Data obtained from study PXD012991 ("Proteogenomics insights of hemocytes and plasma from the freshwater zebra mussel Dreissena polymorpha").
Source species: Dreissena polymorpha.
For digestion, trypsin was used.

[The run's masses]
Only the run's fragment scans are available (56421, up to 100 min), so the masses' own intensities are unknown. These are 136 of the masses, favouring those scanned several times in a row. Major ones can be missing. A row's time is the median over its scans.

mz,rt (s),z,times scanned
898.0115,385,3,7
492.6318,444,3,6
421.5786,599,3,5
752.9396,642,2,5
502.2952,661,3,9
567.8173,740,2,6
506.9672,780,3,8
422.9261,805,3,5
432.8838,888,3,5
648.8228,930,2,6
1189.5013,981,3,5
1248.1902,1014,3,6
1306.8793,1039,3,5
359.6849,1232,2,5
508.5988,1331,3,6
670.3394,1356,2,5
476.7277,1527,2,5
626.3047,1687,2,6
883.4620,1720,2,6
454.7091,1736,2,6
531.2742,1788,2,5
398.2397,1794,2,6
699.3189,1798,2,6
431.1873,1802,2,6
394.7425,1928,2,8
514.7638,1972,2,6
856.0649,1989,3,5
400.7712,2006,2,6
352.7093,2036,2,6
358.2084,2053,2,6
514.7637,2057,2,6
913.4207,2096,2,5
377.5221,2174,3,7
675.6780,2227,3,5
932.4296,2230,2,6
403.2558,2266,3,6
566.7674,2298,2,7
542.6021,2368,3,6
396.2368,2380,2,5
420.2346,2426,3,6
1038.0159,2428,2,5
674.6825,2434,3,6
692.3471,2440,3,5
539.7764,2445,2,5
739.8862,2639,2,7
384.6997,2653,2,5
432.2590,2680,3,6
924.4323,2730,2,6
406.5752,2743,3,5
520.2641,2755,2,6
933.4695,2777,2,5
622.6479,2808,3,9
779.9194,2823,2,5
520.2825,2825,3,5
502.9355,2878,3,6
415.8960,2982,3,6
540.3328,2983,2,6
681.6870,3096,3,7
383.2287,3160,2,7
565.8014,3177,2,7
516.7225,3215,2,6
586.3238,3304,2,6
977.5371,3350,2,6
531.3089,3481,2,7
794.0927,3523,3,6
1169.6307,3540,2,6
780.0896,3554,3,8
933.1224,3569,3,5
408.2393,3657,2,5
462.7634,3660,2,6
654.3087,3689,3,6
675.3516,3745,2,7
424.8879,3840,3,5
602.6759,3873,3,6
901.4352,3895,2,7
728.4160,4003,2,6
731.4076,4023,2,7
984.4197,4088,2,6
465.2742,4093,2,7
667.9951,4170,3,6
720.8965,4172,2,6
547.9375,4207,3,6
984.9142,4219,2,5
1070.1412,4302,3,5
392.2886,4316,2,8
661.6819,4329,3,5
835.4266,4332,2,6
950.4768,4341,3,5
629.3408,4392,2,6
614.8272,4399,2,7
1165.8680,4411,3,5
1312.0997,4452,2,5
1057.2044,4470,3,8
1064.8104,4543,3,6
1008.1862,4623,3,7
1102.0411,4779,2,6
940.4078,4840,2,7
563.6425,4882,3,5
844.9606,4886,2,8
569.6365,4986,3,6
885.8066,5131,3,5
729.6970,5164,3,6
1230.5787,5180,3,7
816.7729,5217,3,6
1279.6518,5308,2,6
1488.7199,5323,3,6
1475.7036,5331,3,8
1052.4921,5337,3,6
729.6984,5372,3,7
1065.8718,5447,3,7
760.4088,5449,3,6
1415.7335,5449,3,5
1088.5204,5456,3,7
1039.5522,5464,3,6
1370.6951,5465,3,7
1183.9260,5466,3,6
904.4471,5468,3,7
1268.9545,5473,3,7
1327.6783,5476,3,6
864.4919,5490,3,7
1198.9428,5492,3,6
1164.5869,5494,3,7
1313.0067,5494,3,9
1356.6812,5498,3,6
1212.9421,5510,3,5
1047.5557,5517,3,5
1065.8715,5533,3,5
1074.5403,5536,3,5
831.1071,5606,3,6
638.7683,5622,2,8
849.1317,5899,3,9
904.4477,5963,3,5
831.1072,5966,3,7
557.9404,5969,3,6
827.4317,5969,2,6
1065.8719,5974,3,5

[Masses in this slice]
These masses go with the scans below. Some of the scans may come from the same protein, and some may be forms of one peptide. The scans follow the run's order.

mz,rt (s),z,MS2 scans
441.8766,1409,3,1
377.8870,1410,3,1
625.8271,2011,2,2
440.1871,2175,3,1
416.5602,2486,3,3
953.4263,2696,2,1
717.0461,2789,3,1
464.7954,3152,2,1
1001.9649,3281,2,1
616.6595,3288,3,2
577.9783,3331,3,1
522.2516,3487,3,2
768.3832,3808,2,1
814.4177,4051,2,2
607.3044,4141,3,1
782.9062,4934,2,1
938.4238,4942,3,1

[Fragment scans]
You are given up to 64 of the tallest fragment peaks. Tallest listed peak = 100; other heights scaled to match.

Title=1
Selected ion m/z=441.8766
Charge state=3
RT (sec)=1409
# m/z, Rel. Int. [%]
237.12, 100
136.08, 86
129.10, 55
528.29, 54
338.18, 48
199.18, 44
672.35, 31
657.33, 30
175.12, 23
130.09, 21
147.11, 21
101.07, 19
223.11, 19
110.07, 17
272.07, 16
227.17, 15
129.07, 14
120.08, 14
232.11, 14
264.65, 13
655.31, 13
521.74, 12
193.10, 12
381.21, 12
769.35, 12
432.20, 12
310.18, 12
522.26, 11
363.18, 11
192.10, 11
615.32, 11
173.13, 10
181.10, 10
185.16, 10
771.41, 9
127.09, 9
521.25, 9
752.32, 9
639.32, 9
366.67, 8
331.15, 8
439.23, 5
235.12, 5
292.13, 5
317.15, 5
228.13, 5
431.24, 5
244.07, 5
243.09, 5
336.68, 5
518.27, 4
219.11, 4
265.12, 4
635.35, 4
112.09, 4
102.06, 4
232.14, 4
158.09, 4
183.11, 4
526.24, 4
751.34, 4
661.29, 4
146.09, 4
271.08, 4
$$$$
Annotation: [(237.12, "a2"), (136.08, "Y immonium"), (129.10, "y1-H2O"), (672.35, "y6"), (130.09, "y1-NH3"), (147.11, "y1"), (101.07, "Q immonium"), (110.07, "H immonium"), (521.74, "y9-NH3++"), (381.21, "y3"), (310.18, "y2"), (363.18, "GPHA internal"), (615.32, "y5"), (771.41, "y7"), (336.68, "y6++"), (518.27, "y4"), (265.12, "b2")]
Assignment: TYQC[Carbamidomethyl]VGPHAYK - firm

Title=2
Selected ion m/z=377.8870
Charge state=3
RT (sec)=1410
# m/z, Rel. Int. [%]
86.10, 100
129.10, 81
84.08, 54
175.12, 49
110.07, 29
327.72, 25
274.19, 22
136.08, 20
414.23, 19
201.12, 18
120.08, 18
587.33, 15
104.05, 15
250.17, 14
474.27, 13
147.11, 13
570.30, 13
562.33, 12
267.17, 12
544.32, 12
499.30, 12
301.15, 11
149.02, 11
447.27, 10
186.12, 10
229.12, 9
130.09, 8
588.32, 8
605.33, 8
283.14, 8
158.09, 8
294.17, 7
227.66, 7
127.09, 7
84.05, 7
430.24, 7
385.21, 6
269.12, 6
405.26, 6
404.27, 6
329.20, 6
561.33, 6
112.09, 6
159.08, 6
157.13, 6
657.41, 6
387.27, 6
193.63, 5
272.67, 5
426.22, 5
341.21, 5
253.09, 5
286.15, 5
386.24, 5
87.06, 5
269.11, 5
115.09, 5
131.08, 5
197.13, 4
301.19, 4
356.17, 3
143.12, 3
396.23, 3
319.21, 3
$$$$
Annotation: [(86.10, "L/I immonium"), (84.08, "K-NH3 immonium"), (175.12, "y1"), (414.23, "b4"), (587.33, "y5-H2O"), (301.15, "b3"), (447.27, "y3"), (186.12, "b2"), (605.33, "y5"), (283.14, "b3-H2O"), (158.09, "y1-NH3"), (294.17, "y5-H2O++"), (430.24, "y3-NH3"), (385.21, "b8-NH3++"), (112.09, "R-NH3 immonium"), (386.24, "a4"), (396.23, "b4-H2O")]
Assignment: GKDLIGTTK[Carbamyl]R - good

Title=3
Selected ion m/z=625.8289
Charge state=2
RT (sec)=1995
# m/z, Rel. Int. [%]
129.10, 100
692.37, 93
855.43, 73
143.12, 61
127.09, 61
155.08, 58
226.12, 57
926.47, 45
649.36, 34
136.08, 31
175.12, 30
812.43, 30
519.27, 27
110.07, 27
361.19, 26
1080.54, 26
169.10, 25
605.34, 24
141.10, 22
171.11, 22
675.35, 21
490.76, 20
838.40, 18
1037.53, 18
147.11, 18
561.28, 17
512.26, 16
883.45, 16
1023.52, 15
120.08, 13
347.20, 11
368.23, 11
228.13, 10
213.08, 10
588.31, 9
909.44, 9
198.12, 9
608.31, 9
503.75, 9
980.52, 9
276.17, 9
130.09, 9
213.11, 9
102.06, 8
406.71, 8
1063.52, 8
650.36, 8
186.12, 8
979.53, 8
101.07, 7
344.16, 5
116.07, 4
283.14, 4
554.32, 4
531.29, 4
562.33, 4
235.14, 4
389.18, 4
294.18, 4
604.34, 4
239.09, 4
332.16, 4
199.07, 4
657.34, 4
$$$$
Annotation: [(692.37, "y6"), (855.43, "y7"), (143.12, "a2"), (127.09, "GP-CO internal"), (155.08, "GP internal"), (226.12, "GPA internal"), (926.47, "y8"), (136.08, "Y immonium"), (175.12, "y1"), (1080.54, "y10"), (169.10, "PA internal"), (605.34, "y5"), (141.10, "PA-CO internal"), (171.11, "b2"), (675.35, "y6-NH3"), (838.40, "y7-NH3"), (512.26, "y9++"), (1023.52, "y9"), (347.20, "y3"), (228.13, "b3"), (588.31, "y5-NH3"), (909.44, "y8-NH3"), (503.75, "y9-NH3++"), (276.17, "y2"), (1063.52, "y10-NH3"), (389.18, "GPAY internal"), (332.16, "PAY internal")]
Assignment: GIGPAYSSK[Carbamyl]ATR - good

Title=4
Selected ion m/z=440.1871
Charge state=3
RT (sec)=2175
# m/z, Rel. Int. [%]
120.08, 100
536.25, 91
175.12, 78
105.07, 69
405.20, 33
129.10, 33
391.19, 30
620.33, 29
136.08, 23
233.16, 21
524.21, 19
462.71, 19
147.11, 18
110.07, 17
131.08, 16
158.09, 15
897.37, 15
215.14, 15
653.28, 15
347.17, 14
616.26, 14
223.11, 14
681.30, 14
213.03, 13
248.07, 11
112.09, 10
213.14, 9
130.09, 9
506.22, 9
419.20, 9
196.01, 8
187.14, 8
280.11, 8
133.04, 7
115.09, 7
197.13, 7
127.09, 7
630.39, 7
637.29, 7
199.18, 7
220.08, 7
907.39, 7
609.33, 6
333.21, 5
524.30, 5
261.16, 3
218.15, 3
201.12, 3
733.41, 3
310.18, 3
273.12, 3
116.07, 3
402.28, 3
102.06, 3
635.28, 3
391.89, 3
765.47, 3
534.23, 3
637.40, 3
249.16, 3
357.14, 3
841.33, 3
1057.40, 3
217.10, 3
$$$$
Annotation: [(120.08, "F immonium"), (536.25, "y8++"), (175.12, "y1"), (405.20, "y6++"), (391.19, "y3"), (462.71, "y7++"), (158.09, "y1-NH3"), (653.28, "y5"), (616.26, "y9++"), (248.07, "b2"), (112.09, "R-NH3 immonium"), (506.22, "y4"), (419.20, "FDR internal"), (133.04, "C(cam) immonium"), (220.08, "a2"), (907.39, "y7-NH3"), (273.12, "y2-NH3"), (534.23, "DRFD internal")]
Assignment: SC[Carbamidomethyl]FDRFDTDR - firm

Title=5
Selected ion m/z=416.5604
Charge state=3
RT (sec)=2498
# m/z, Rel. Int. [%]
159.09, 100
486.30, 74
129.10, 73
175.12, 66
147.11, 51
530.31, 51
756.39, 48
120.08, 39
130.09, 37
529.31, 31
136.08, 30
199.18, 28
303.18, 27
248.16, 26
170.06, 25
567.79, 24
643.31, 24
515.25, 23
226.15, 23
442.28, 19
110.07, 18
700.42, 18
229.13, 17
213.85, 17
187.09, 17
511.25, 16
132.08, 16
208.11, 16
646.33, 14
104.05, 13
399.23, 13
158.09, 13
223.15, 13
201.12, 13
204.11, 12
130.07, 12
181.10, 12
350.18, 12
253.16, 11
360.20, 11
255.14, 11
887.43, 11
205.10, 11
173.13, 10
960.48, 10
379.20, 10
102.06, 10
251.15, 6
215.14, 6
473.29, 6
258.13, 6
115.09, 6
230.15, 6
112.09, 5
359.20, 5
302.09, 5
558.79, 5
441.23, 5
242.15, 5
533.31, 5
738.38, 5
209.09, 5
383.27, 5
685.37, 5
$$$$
Annotation: no assignments
Assignment: none found

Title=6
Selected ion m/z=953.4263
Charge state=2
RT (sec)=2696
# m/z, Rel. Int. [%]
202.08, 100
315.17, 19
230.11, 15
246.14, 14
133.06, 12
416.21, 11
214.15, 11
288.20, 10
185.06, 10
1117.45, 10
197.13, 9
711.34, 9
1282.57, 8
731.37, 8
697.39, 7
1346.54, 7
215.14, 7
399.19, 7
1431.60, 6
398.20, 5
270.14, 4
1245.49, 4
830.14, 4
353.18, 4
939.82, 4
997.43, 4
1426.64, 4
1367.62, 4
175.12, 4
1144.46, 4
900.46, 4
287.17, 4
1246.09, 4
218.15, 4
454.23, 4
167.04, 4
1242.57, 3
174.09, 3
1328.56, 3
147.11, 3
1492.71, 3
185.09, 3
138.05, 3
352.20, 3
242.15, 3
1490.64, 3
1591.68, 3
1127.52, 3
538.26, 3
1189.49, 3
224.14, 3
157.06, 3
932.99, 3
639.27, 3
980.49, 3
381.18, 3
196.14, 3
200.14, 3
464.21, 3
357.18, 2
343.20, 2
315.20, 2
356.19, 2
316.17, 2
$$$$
Annotation: [(202.08, "b2"), (315.17, "b3"), (230.11, "TQ internal"), (246.14, "y2"), (133.06, "y1"), (416.21, "b4"), (214.15, "QI-CO internal"), (185.06, "b2-NH3"), (197.13, "IT-H2O internal"), (215.14, "IT internal"), (399.19, "b4-NH3"), (1431.60, "b13"), (398.20, "b4-H2O"), (1426.64, "y13-CH4SO"), (287.17, "a3"), (1242.57, "y11"), (174.09, "a2"), (242.15, "QI internal"), (1490.64, "y13"), (1591.68, "y14"), (1127.52, "y10"), (357.18, "y3-NH3"), (343.20, "TQI internal"), (356.19, "y3-H2O")]
Assignment: SNITTM[Oxidation]DDTGHLETQIN - firm

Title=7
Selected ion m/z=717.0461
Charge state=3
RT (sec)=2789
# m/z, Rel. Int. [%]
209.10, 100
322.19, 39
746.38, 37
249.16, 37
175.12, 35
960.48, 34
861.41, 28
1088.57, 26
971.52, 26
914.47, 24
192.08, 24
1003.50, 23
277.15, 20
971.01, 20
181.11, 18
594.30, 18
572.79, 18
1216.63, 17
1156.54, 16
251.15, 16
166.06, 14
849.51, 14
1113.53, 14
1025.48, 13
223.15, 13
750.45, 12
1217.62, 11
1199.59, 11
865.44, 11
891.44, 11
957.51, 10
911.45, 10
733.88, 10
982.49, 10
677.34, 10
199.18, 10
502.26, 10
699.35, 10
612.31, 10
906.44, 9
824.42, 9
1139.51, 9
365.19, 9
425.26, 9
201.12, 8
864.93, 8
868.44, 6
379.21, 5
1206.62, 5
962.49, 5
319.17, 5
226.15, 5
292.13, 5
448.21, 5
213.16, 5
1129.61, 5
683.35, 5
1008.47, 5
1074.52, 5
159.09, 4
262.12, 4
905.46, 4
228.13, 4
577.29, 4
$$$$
Annotation: [(209.10, "b2"), (322.19, "b3"), (746.38, "y7"), (175.12, "y1"), (960.48, "y9"), (861.41, "y8"), (1088.57, "y10"), (971.52, "y17++ M+1"), (914.47, "y16++"), (971.01, "y17++"), (181.11, "a2"), (1216.63, "y11"), (251.15, "HI internal"), (223.15, "HI-CO internal"), (1199.59, "y11-NH3"), (865.44, "y15++ M+1"), (733.88, "y13++"), (677.34, "y12++"), (864.93, "y15++"), (379.21, "LHQ internal"), (319.17, "y3"), (448.21, "y4"), (213.16, "IV internal"), (683.35, "b6"), (905.46, "y16-H2O++")]
Assignment: AHIVFDLHQKVDGLQESGR - firm

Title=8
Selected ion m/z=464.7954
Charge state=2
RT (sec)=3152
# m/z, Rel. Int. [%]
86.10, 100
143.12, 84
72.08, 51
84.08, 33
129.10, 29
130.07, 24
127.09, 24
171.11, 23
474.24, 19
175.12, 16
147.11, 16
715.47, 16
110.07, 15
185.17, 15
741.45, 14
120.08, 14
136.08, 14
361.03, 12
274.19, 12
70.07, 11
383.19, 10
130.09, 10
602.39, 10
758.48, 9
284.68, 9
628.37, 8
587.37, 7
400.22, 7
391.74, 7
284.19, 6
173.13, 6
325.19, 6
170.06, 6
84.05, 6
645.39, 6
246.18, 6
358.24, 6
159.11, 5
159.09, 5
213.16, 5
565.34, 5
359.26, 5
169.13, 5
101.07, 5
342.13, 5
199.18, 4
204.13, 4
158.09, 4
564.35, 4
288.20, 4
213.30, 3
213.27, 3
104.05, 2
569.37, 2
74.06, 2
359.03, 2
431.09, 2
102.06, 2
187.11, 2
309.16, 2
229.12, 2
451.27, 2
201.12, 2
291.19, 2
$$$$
Annotation: [(86.10, "L/I immonium"), (143.12, "a2"), (72.08, "V immonium"), (84.08, "K-NH3 immonium"), (129.10, "y1-H2O"), (171.11, "b2"), (147.11, "y1"), (185.17, "VL-CO internal"), (741.45, "y6-NH3"), (130.09, "y1-NH3"), (758.48, "y6"), (628.37, "y5-NH3"), (400.22, "LK[Carbamyl]D internal"), (391.74, "b7++"), (645.39, "y5"), (246.18, "y2"), (213.16, "VL internal"), (359.26, "y3"), (229.12, "DL internal"), (201.12, "DL-CO internal")]
Assignment: AVLK[Carbamyl]DLVK - good

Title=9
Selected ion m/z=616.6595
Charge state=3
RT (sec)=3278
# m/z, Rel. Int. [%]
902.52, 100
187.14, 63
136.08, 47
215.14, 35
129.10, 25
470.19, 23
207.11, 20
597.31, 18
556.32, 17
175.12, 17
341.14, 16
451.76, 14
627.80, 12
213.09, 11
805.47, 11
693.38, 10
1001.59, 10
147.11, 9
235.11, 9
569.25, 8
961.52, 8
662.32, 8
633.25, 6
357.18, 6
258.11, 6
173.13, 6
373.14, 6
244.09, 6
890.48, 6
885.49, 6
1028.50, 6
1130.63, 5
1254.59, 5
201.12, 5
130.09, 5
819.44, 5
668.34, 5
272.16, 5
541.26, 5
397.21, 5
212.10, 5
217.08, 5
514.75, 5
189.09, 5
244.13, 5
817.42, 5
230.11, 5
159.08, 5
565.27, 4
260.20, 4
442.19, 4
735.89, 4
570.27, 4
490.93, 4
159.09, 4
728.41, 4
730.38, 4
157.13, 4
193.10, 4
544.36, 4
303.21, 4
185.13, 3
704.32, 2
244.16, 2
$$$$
Annotation: [(902.52, "y8"), (187.14, "a2"), (136.08, "Y immonium"), (215.14, "b2"), (470.19, "PDQE internal"), (175.12, "y1"), (341.14, "PDQ internal"), (451.76, "y8++"), (213.09, "PD internal"), (805.47, "y7"), (1001.59, "y9"), (569.25, "PDQEV internal"), (357.18, "QEV internal"), (258.11, "QE internal"), (373.14, "DQE internal"), (244.09, "DQ internal"), (885.49, "y8-NH3"), (1130.63, "y10"), (212.10, "PGG internal"), (817.42, "y14++"), (230.11, "QE-CO internal"), (735.89, "y13++"), (490.93, "y13+++"), (544.36, "y4"), (303.21, "y2")]
Assignment: TLYPDQEVPGGFIQKR - firm

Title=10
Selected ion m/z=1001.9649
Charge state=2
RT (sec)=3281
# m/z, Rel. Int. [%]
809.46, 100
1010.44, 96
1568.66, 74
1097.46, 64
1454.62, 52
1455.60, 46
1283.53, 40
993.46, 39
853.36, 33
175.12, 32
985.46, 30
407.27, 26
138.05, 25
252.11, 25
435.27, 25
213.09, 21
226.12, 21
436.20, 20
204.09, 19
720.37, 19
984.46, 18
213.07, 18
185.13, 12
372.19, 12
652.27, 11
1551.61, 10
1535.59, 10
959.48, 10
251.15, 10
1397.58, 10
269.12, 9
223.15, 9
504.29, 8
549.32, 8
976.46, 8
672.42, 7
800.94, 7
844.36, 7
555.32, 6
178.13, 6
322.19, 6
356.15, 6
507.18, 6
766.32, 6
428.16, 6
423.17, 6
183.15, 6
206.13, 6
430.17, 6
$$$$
Annotation: [(1010.44, "y8"), (1568.66, "y13"), (1097.46, "y9"), (1454.62, "y12"), (1283.53, "y10"), (993.46, "precursor-NH3++"), (853.36, "y14++"), (175.12, "y1"), (407.27, "a4"), (252.11, "HN internal"), (435.27, "b4"), (436.20, "y3"), (720.37, "b7"), (185.13, "b2"), (652.27, "y5"), (1551.61, "y13-NH3"), (251.15, "LH internal"), (1397.58, "y11"), (223.15, "LH-CO internal"), (549.32, "b5"), (976.46, "b9-NH3"), (844.36, "y14-H2O++"), (322.19, "ALH internal"), (766.32, "y6"), (423.17, "HNGN internal")]
Assignment: LALHNGNWSPFNSETC[Carbamidomethyl]R - firm

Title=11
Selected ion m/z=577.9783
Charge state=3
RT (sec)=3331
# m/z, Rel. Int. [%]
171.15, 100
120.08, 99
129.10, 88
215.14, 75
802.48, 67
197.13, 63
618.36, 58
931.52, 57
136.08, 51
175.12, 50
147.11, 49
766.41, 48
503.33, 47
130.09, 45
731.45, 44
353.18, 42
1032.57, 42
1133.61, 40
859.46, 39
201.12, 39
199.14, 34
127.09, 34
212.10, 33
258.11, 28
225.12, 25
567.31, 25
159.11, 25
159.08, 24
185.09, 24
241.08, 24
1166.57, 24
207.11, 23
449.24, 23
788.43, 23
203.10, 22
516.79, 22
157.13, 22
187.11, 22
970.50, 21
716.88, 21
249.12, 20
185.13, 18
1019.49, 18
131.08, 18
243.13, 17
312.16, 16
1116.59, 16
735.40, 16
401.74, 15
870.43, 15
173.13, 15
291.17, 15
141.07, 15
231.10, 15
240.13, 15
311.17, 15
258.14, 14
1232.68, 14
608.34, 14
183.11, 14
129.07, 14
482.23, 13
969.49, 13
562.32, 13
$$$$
Annotation: [(215.14, "a2"), (802.48, "y7"), (618.36, "y5"), (931.52, "y8"), (175.12, "y1"), (503.33, "y4"), (731.45, "y6"), (353.18, "b3-H2O"), (1032.57, "y9"), (1133.61, "y10"), (225.12, "b2-H2O"), (567.31, "y10++"), (516.79, "y9++"), (243.13, "b2"), (1116.59, "y10-NH3"), (401.74, "y7++"), (1232.68, "y11"), (608.34, "y11-NH3++"), (482.23, "b4-H2O")]
Assignment: ELQEVTTEALDTVKR - firm

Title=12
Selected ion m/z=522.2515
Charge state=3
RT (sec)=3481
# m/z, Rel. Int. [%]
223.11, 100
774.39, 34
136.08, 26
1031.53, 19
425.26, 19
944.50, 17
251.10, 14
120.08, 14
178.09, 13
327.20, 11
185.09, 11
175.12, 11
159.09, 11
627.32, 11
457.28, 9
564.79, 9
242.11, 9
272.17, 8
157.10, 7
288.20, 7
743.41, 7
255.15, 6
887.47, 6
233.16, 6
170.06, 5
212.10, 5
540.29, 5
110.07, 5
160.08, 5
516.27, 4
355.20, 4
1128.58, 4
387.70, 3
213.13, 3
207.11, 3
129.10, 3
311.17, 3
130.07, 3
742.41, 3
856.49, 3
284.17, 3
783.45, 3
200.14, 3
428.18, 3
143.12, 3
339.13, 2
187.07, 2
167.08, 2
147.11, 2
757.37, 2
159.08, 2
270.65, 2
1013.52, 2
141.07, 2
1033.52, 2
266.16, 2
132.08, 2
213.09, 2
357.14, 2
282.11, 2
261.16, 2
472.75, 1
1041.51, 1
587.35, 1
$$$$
Annotation: [(223.11, "a2"), (774.39, "y6"), (136.08, "Y immonium"), (1031.53, "y9"), (425.26, "y3"), (944.50, "y8"), (251.10, "b2"), (120.08, "F immonium"), (185.09, "PS internal"), (175.12, "y1"), (627.32, "y5"), (564.79, "y10++"), (242.11, "PSG internal"), (157.10, "PS-CO internal"), (288.20, "y2"), (887.47, "y7"), (233.16, "IF-CO internal"), (540.29, "y4"), (110.07, "H immonium"), (516.27, "y9++"), (355.20, "PSGI internal"), (1128.58, "y10"), (387.70, "y6++"), (187.07, "AD internal"), (167.08, "PS-H2O internal"), (757.37, "y6-NH3"), (159.08, "AD-CO internal"), (270.65, "y4++"), (1013.52, "y9-H2O"), (213.09, "DP internal"), (357.14, "DPSG internal"), (261.16, "IF internal"), (472.75, "y8++")]
Assignment: SYADPSGIFSDHIR - firm

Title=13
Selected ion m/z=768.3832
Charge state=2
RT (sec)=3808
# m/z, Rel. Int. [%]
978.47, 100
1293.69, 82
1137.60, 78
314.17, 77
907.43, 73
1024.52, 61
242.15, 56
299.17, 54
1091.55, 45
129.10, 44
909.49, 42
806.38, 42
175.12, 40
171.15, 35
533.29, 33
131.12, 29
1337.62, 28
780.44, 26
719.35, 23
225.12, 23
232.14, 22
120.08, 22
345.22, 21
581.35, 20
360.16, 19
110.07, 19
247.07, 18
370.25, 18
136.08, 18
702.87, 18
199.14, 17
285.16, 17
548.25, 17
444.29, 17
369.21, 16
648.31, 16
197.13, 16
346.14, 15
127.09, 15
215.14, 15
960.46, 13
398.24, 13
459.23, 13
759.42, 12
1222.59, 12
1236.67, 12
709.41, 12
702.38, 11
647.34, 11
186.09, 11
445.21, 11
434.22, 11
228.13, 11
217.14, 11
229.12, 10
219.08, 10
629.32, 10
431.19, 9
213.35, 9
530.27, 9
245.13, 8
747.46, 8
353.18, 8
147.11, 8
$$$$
Annotation: [(978.47, "y9"), (314.17, "b3"), (907.43, "y8"), (1091.55, "y10"), (806.38, "y7"), (175.12, "y1"), (171.15, "a2"), (533.29, "y4"), (1337.62, "y12"), (719.35, "y6"), (360.16, "DML internal"), (199.14, "b2"), (648.31, "y5"), (346.14, "VDM internal"), (960.46, "y9-H2O"), (459.23, "VDML internal"), (1222.59, "y11"), (445.21, "b4"), (434.22, "y3"), (431.19, "DMLA internal")]
Assignment: VVDMLATSADVVC[Carbamidomethyl]R - firm

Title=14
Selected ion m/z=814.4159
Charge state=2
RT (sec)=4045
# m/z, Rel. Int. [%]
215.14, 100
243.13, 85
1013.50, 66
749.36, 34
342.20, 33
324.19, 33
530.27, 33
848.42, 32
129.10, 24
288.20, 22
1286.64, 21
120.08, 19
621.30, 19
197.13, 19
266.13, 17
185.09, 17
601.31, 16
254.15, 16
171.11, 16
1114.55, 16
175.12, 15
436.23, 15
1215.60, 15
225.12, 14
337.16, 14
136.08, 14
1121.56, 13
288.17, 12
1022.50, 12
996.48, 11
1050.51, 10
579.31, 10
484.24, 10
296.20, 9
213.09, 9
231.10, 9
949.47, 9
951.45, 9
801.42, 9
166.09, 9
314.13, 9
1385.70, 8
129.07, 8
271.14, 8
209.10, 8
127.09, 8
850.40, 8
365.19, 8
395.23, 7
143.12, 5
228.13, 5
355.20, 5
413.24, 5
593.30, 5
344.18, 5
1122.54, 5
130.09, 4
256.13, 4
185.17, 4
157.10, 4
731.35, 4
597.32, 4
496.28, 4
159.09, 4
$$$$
Annotation: no assignments
Assignment: no confident match

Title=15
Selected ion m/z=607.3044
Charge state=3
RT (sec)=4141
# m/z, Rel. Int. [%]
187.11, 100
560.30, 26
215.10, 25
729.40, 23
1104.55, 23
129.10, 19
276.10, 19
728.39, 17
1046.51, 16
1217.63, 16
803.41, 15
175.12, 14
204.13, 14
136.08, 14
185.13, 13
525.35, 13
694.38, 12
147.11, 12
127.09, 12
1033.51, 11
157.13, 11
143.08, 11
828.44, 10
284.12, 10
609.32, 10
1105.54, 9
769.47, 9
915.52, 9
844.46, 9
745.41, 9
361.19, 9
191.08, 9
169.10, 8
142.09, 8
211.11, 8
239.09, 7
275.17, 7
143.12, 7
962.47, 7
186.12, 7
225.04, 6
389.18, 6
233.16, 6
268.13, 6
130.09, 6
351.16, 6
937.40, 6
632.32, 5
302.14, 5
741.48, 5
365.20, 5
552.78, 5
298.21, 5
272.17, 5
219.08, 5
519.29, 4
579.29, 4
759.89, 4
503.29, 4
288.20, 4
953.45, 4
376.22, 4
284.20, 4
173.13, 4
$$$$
Annotation: [(187.11, "a2"), (560.30, "y6"), (215.10, "b2"), (1104.55, "y11"), (129.10, "y1-H2O"), (276.10, "SMG internal"), (1217.63, "y12"), (803.41, "y16++"), (204.13, "y2"), (185.13, "IA internal"), (694.38, "y14++"), (147.11, "y1"), (1033.51, "y10"), (157.13, "IA-CO internal"), (143.08, "AA internal"), (284.12, "b3-H2O"), (609.32, "y12++"), (191.08, "SM-CO internal"), (275.17, "y3"), (962.47, "y9"), (186.12, "y2-H2O"), (389.18, "SMGI internal"), (130.09, "y1-NH3"), (302.14, "b3"), (552.78, "y11++"), (298.21, "IIA internal"), (219.08, "SM internal"), (759.89, "y15++"), (376.22, "y4"), (284.20, "GII internal")]
Assignment: DVSMGIIAAMRDPSTAGK - firm

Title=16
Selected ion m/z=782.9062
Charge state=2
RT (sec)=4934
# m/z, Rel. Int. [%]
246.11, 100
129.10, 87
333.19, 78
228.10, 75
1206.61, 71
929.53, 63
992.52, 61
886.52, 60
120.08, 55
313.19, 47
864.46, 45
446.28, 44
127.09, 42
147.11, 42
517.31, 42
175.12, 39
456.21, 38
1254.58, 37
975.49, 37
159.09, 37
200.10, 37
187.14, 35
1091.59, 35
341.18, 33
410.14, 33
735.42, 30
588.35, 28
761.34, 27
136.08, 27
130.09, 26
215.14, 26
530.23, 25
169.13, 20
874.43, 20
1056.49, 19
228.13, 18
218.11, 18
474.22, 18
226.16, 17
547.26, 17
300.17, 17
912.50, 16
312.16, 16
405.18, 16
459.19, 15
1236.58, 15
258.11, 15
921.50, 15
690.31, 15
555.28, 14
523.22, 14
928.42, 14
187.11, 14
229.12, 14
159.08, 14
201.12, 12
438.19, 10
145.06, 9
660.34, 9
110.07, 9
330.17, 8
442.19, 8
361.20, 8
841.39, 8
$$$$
Annotation: [(246.11, "b3"), (129.10, "y1-H2O"), (333.19, "y2"), (228.10, "b3-H2O"), (1206.61, "y10"), (992.52, "y8"), (120.08, "F immonium"), (864.46, "y7"), (446.28, "y3"), (147.11, "y1"), (517.31, "y4"), (456.21, "b5-H2O"), (975.49, "y8-NH3"), (159.09, "W immonium"), (187.14, "TI-CO internal"), (1091.59, "y9"), (341.18, "b4-H2O"), (735.42, "y6"), (588.35, "y5"), (130.09, "y1-NH3"), (215.14, "TI internal"), (228.13, "VQ internal"), (218.11, "a3"), (474.22, "b5"), (312.16, "TID-H2O internal"), (405.18, "QEF internal"), (258.11, "QE internal"), (555.28, "b6-H2O"), (229.12, "ID internal"), (159.08, "GT internal"), (201.12, "ID-CO internal"), (145.06, "b2"), (330.17, "TID internal")]
Assignment: SGTIDVQEFAALWK - firm

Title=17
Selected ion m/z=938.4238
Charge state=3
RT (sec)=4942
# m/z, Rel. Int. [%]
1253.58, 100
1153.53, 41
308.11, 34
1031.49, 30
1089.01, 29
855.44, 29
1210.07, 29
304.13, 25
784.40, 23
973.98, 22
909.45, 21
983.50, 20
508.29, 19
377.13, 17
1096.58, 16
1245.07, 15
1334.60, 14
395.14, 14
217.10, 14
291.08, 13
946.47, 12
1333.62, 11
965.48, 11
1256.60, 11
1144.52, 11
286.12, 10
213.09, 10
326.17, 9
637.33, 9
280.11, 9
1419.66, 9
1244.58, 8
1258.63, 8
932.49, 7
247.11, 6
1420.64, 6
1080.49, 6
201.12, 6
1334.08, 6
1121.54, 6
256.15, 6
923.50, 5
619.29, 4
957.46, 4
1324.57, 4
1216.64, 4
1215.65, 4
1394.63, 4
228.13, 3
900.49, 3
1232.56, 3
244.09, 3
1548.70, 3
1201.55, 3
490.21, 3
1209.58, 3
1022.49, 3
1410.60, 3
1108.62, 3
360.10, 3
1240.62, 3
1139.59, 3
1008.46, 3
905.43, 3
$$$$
Annotation: [(1253.58, "y20++"), (1153.53, "y18++"), (308.11, "b2"), (1031.49, "y16++"), (1089.01, "y17++"), (855.44, "y7"), (1210.07, "y19++"), (784.40, "y6"), (973.98, "y15++"), (909.45, "y14++"), (983.50, "y8"), (508.29, "y4"), (377.13, "b3-H2O"), (1096.58, "y9"), (1245.07, "y20-NH3++"), (395.14, "b3"), (1333.62, "y21++"), (965.48, "y8-H2O"), (1256.60, "y10"), (1144.52, "y18-H2O++"), (637.33, "y5"), (280.11, "a2"), (1419.66, "y11"), (1244.58, "y20-H2O++"), (1080.49, "y17-NH3++"), (201.12, "SL internal"), (1324.57, "y21-H2O++"), (1548.70, "y12"), (1201.55, "y19-NH3++"), (490.21, "b4-H2O"), (1022.49, "y16-H2O++"), (360.10, "EDD internal")]
Assignment: FC[Carbamidomethyl]SLEDDELREYC[Carbamidomethyl]LQAFESFVR - firm

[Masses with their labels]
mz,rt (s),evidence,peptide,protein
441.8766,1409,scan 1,TYQC[Carbamidomethyl]VGPHAYK,"NADH dehydrogenase [ubiquinone] 1 alpha subcomplex subunit 9, mitochondrial (A0A9D4N7I3)"
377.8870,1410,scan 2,GKDLIGTTK[Carbamyl]R,Adenylosuccinate synthetase (A0A9D4R8Z8)
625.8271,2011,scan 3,GIGPAYSSK[Carbamyl]ATR,Adenylosuccinate synthetase (A0A9D4R8Z8)
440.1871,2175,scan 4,SC[Carbamidomethyl]FDRFDTDR,Peflin (A0A9D4LMS8)
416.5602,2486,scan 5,not assigned,-
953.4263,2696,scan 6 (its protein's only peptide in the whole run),SNITTM[Oxidation]DDTGHLETQIN,Protein phosphatase inhibitor 2 (A0A9D4MY01) (rests on one peptide)
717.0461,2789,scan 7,AHIVFDLHQKVDGLQESGR,Adenylosuccinate synthetase (A0A9D4R8Z8)
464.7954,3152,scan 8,AVLK[Carbamyl]DLVK,Eukaryotic translation initiation factor 3 subunit E (A0A9D4EAE0)
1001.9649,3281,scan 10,LALHNGNWSPFNSETC[Carbamidomethyl]R,Peflin (A0A9D4LMS8)
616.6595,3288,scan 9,TLYPDQEVPGGFIQKR,Eukaryotic translation initiation factor 3 subunit E (A0A9D4EAE0)
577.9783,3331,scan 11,ELQEVTTEALDTVKR,PurE domain-containing protein (A0A9D4QK77)
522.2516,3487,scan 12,SYADPSGIFSDHIR,"NADH dehydrogenase [ubiquinone] 1 alpha subcomplex subunit 9, mitochondrial (A0A9D4N7I3)"
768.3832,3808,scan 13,VVDMLATSADVVC[Carbamidomethyl]R,Adenylosuccinate synthetase (A0A9D4R8Z8)
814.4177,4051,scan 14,not assigned,-
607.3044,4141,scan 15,DVSMGIIAAMRDPSTAGK,"NADH dehydrogenase [ubiquinone] 1 alpha subcomplex subunit 9, mitochondrial (A0A9D4N7I3)"
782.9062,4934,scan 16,SGTIDVQEFAALWK,Peflin (A0A9D4LMS8)
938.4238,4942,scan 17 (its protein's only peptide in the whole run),FC[Carbamidomethyl]SLEDDELREYC[Carbamidomethyl]LQAFESFVR,Uncharacterized protein (A0A9D4NNX3) (rests on one peptide)

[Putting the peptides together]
- Scans 1, 12 and 15: 3 peptides of NADH dehydrogenase [ubiquinone] 1 alpha subcomplex subunit 9, mitochondrial (DPMN_015307, A0A9D4N7I3). These scans cover residues 252-280 and 367-380 of its 398 residues.
- Scans 2, 3, 7 and 13: 4 peptides of Adenylosuccinate synthetase (DPMN_101298, A0A9D4R8Z8). These scans cover residues 55-68 and 140-180 of its 446 residues.
- Scans 4, 10 and 16: 3 peptides of Peflin (DPMN_024587, A0A9D4LMS8). These scans cover residues 155-171, 182-195 and 202-211 of its 297 residues.
- Scans 8 and 9: 2 peptides of Eukaryotic translation initiation factor 3 subunit E (DPMN_177098, A0A9D4EAE0). These scans cover residues 60-75 and 271-278 of its 439 residues.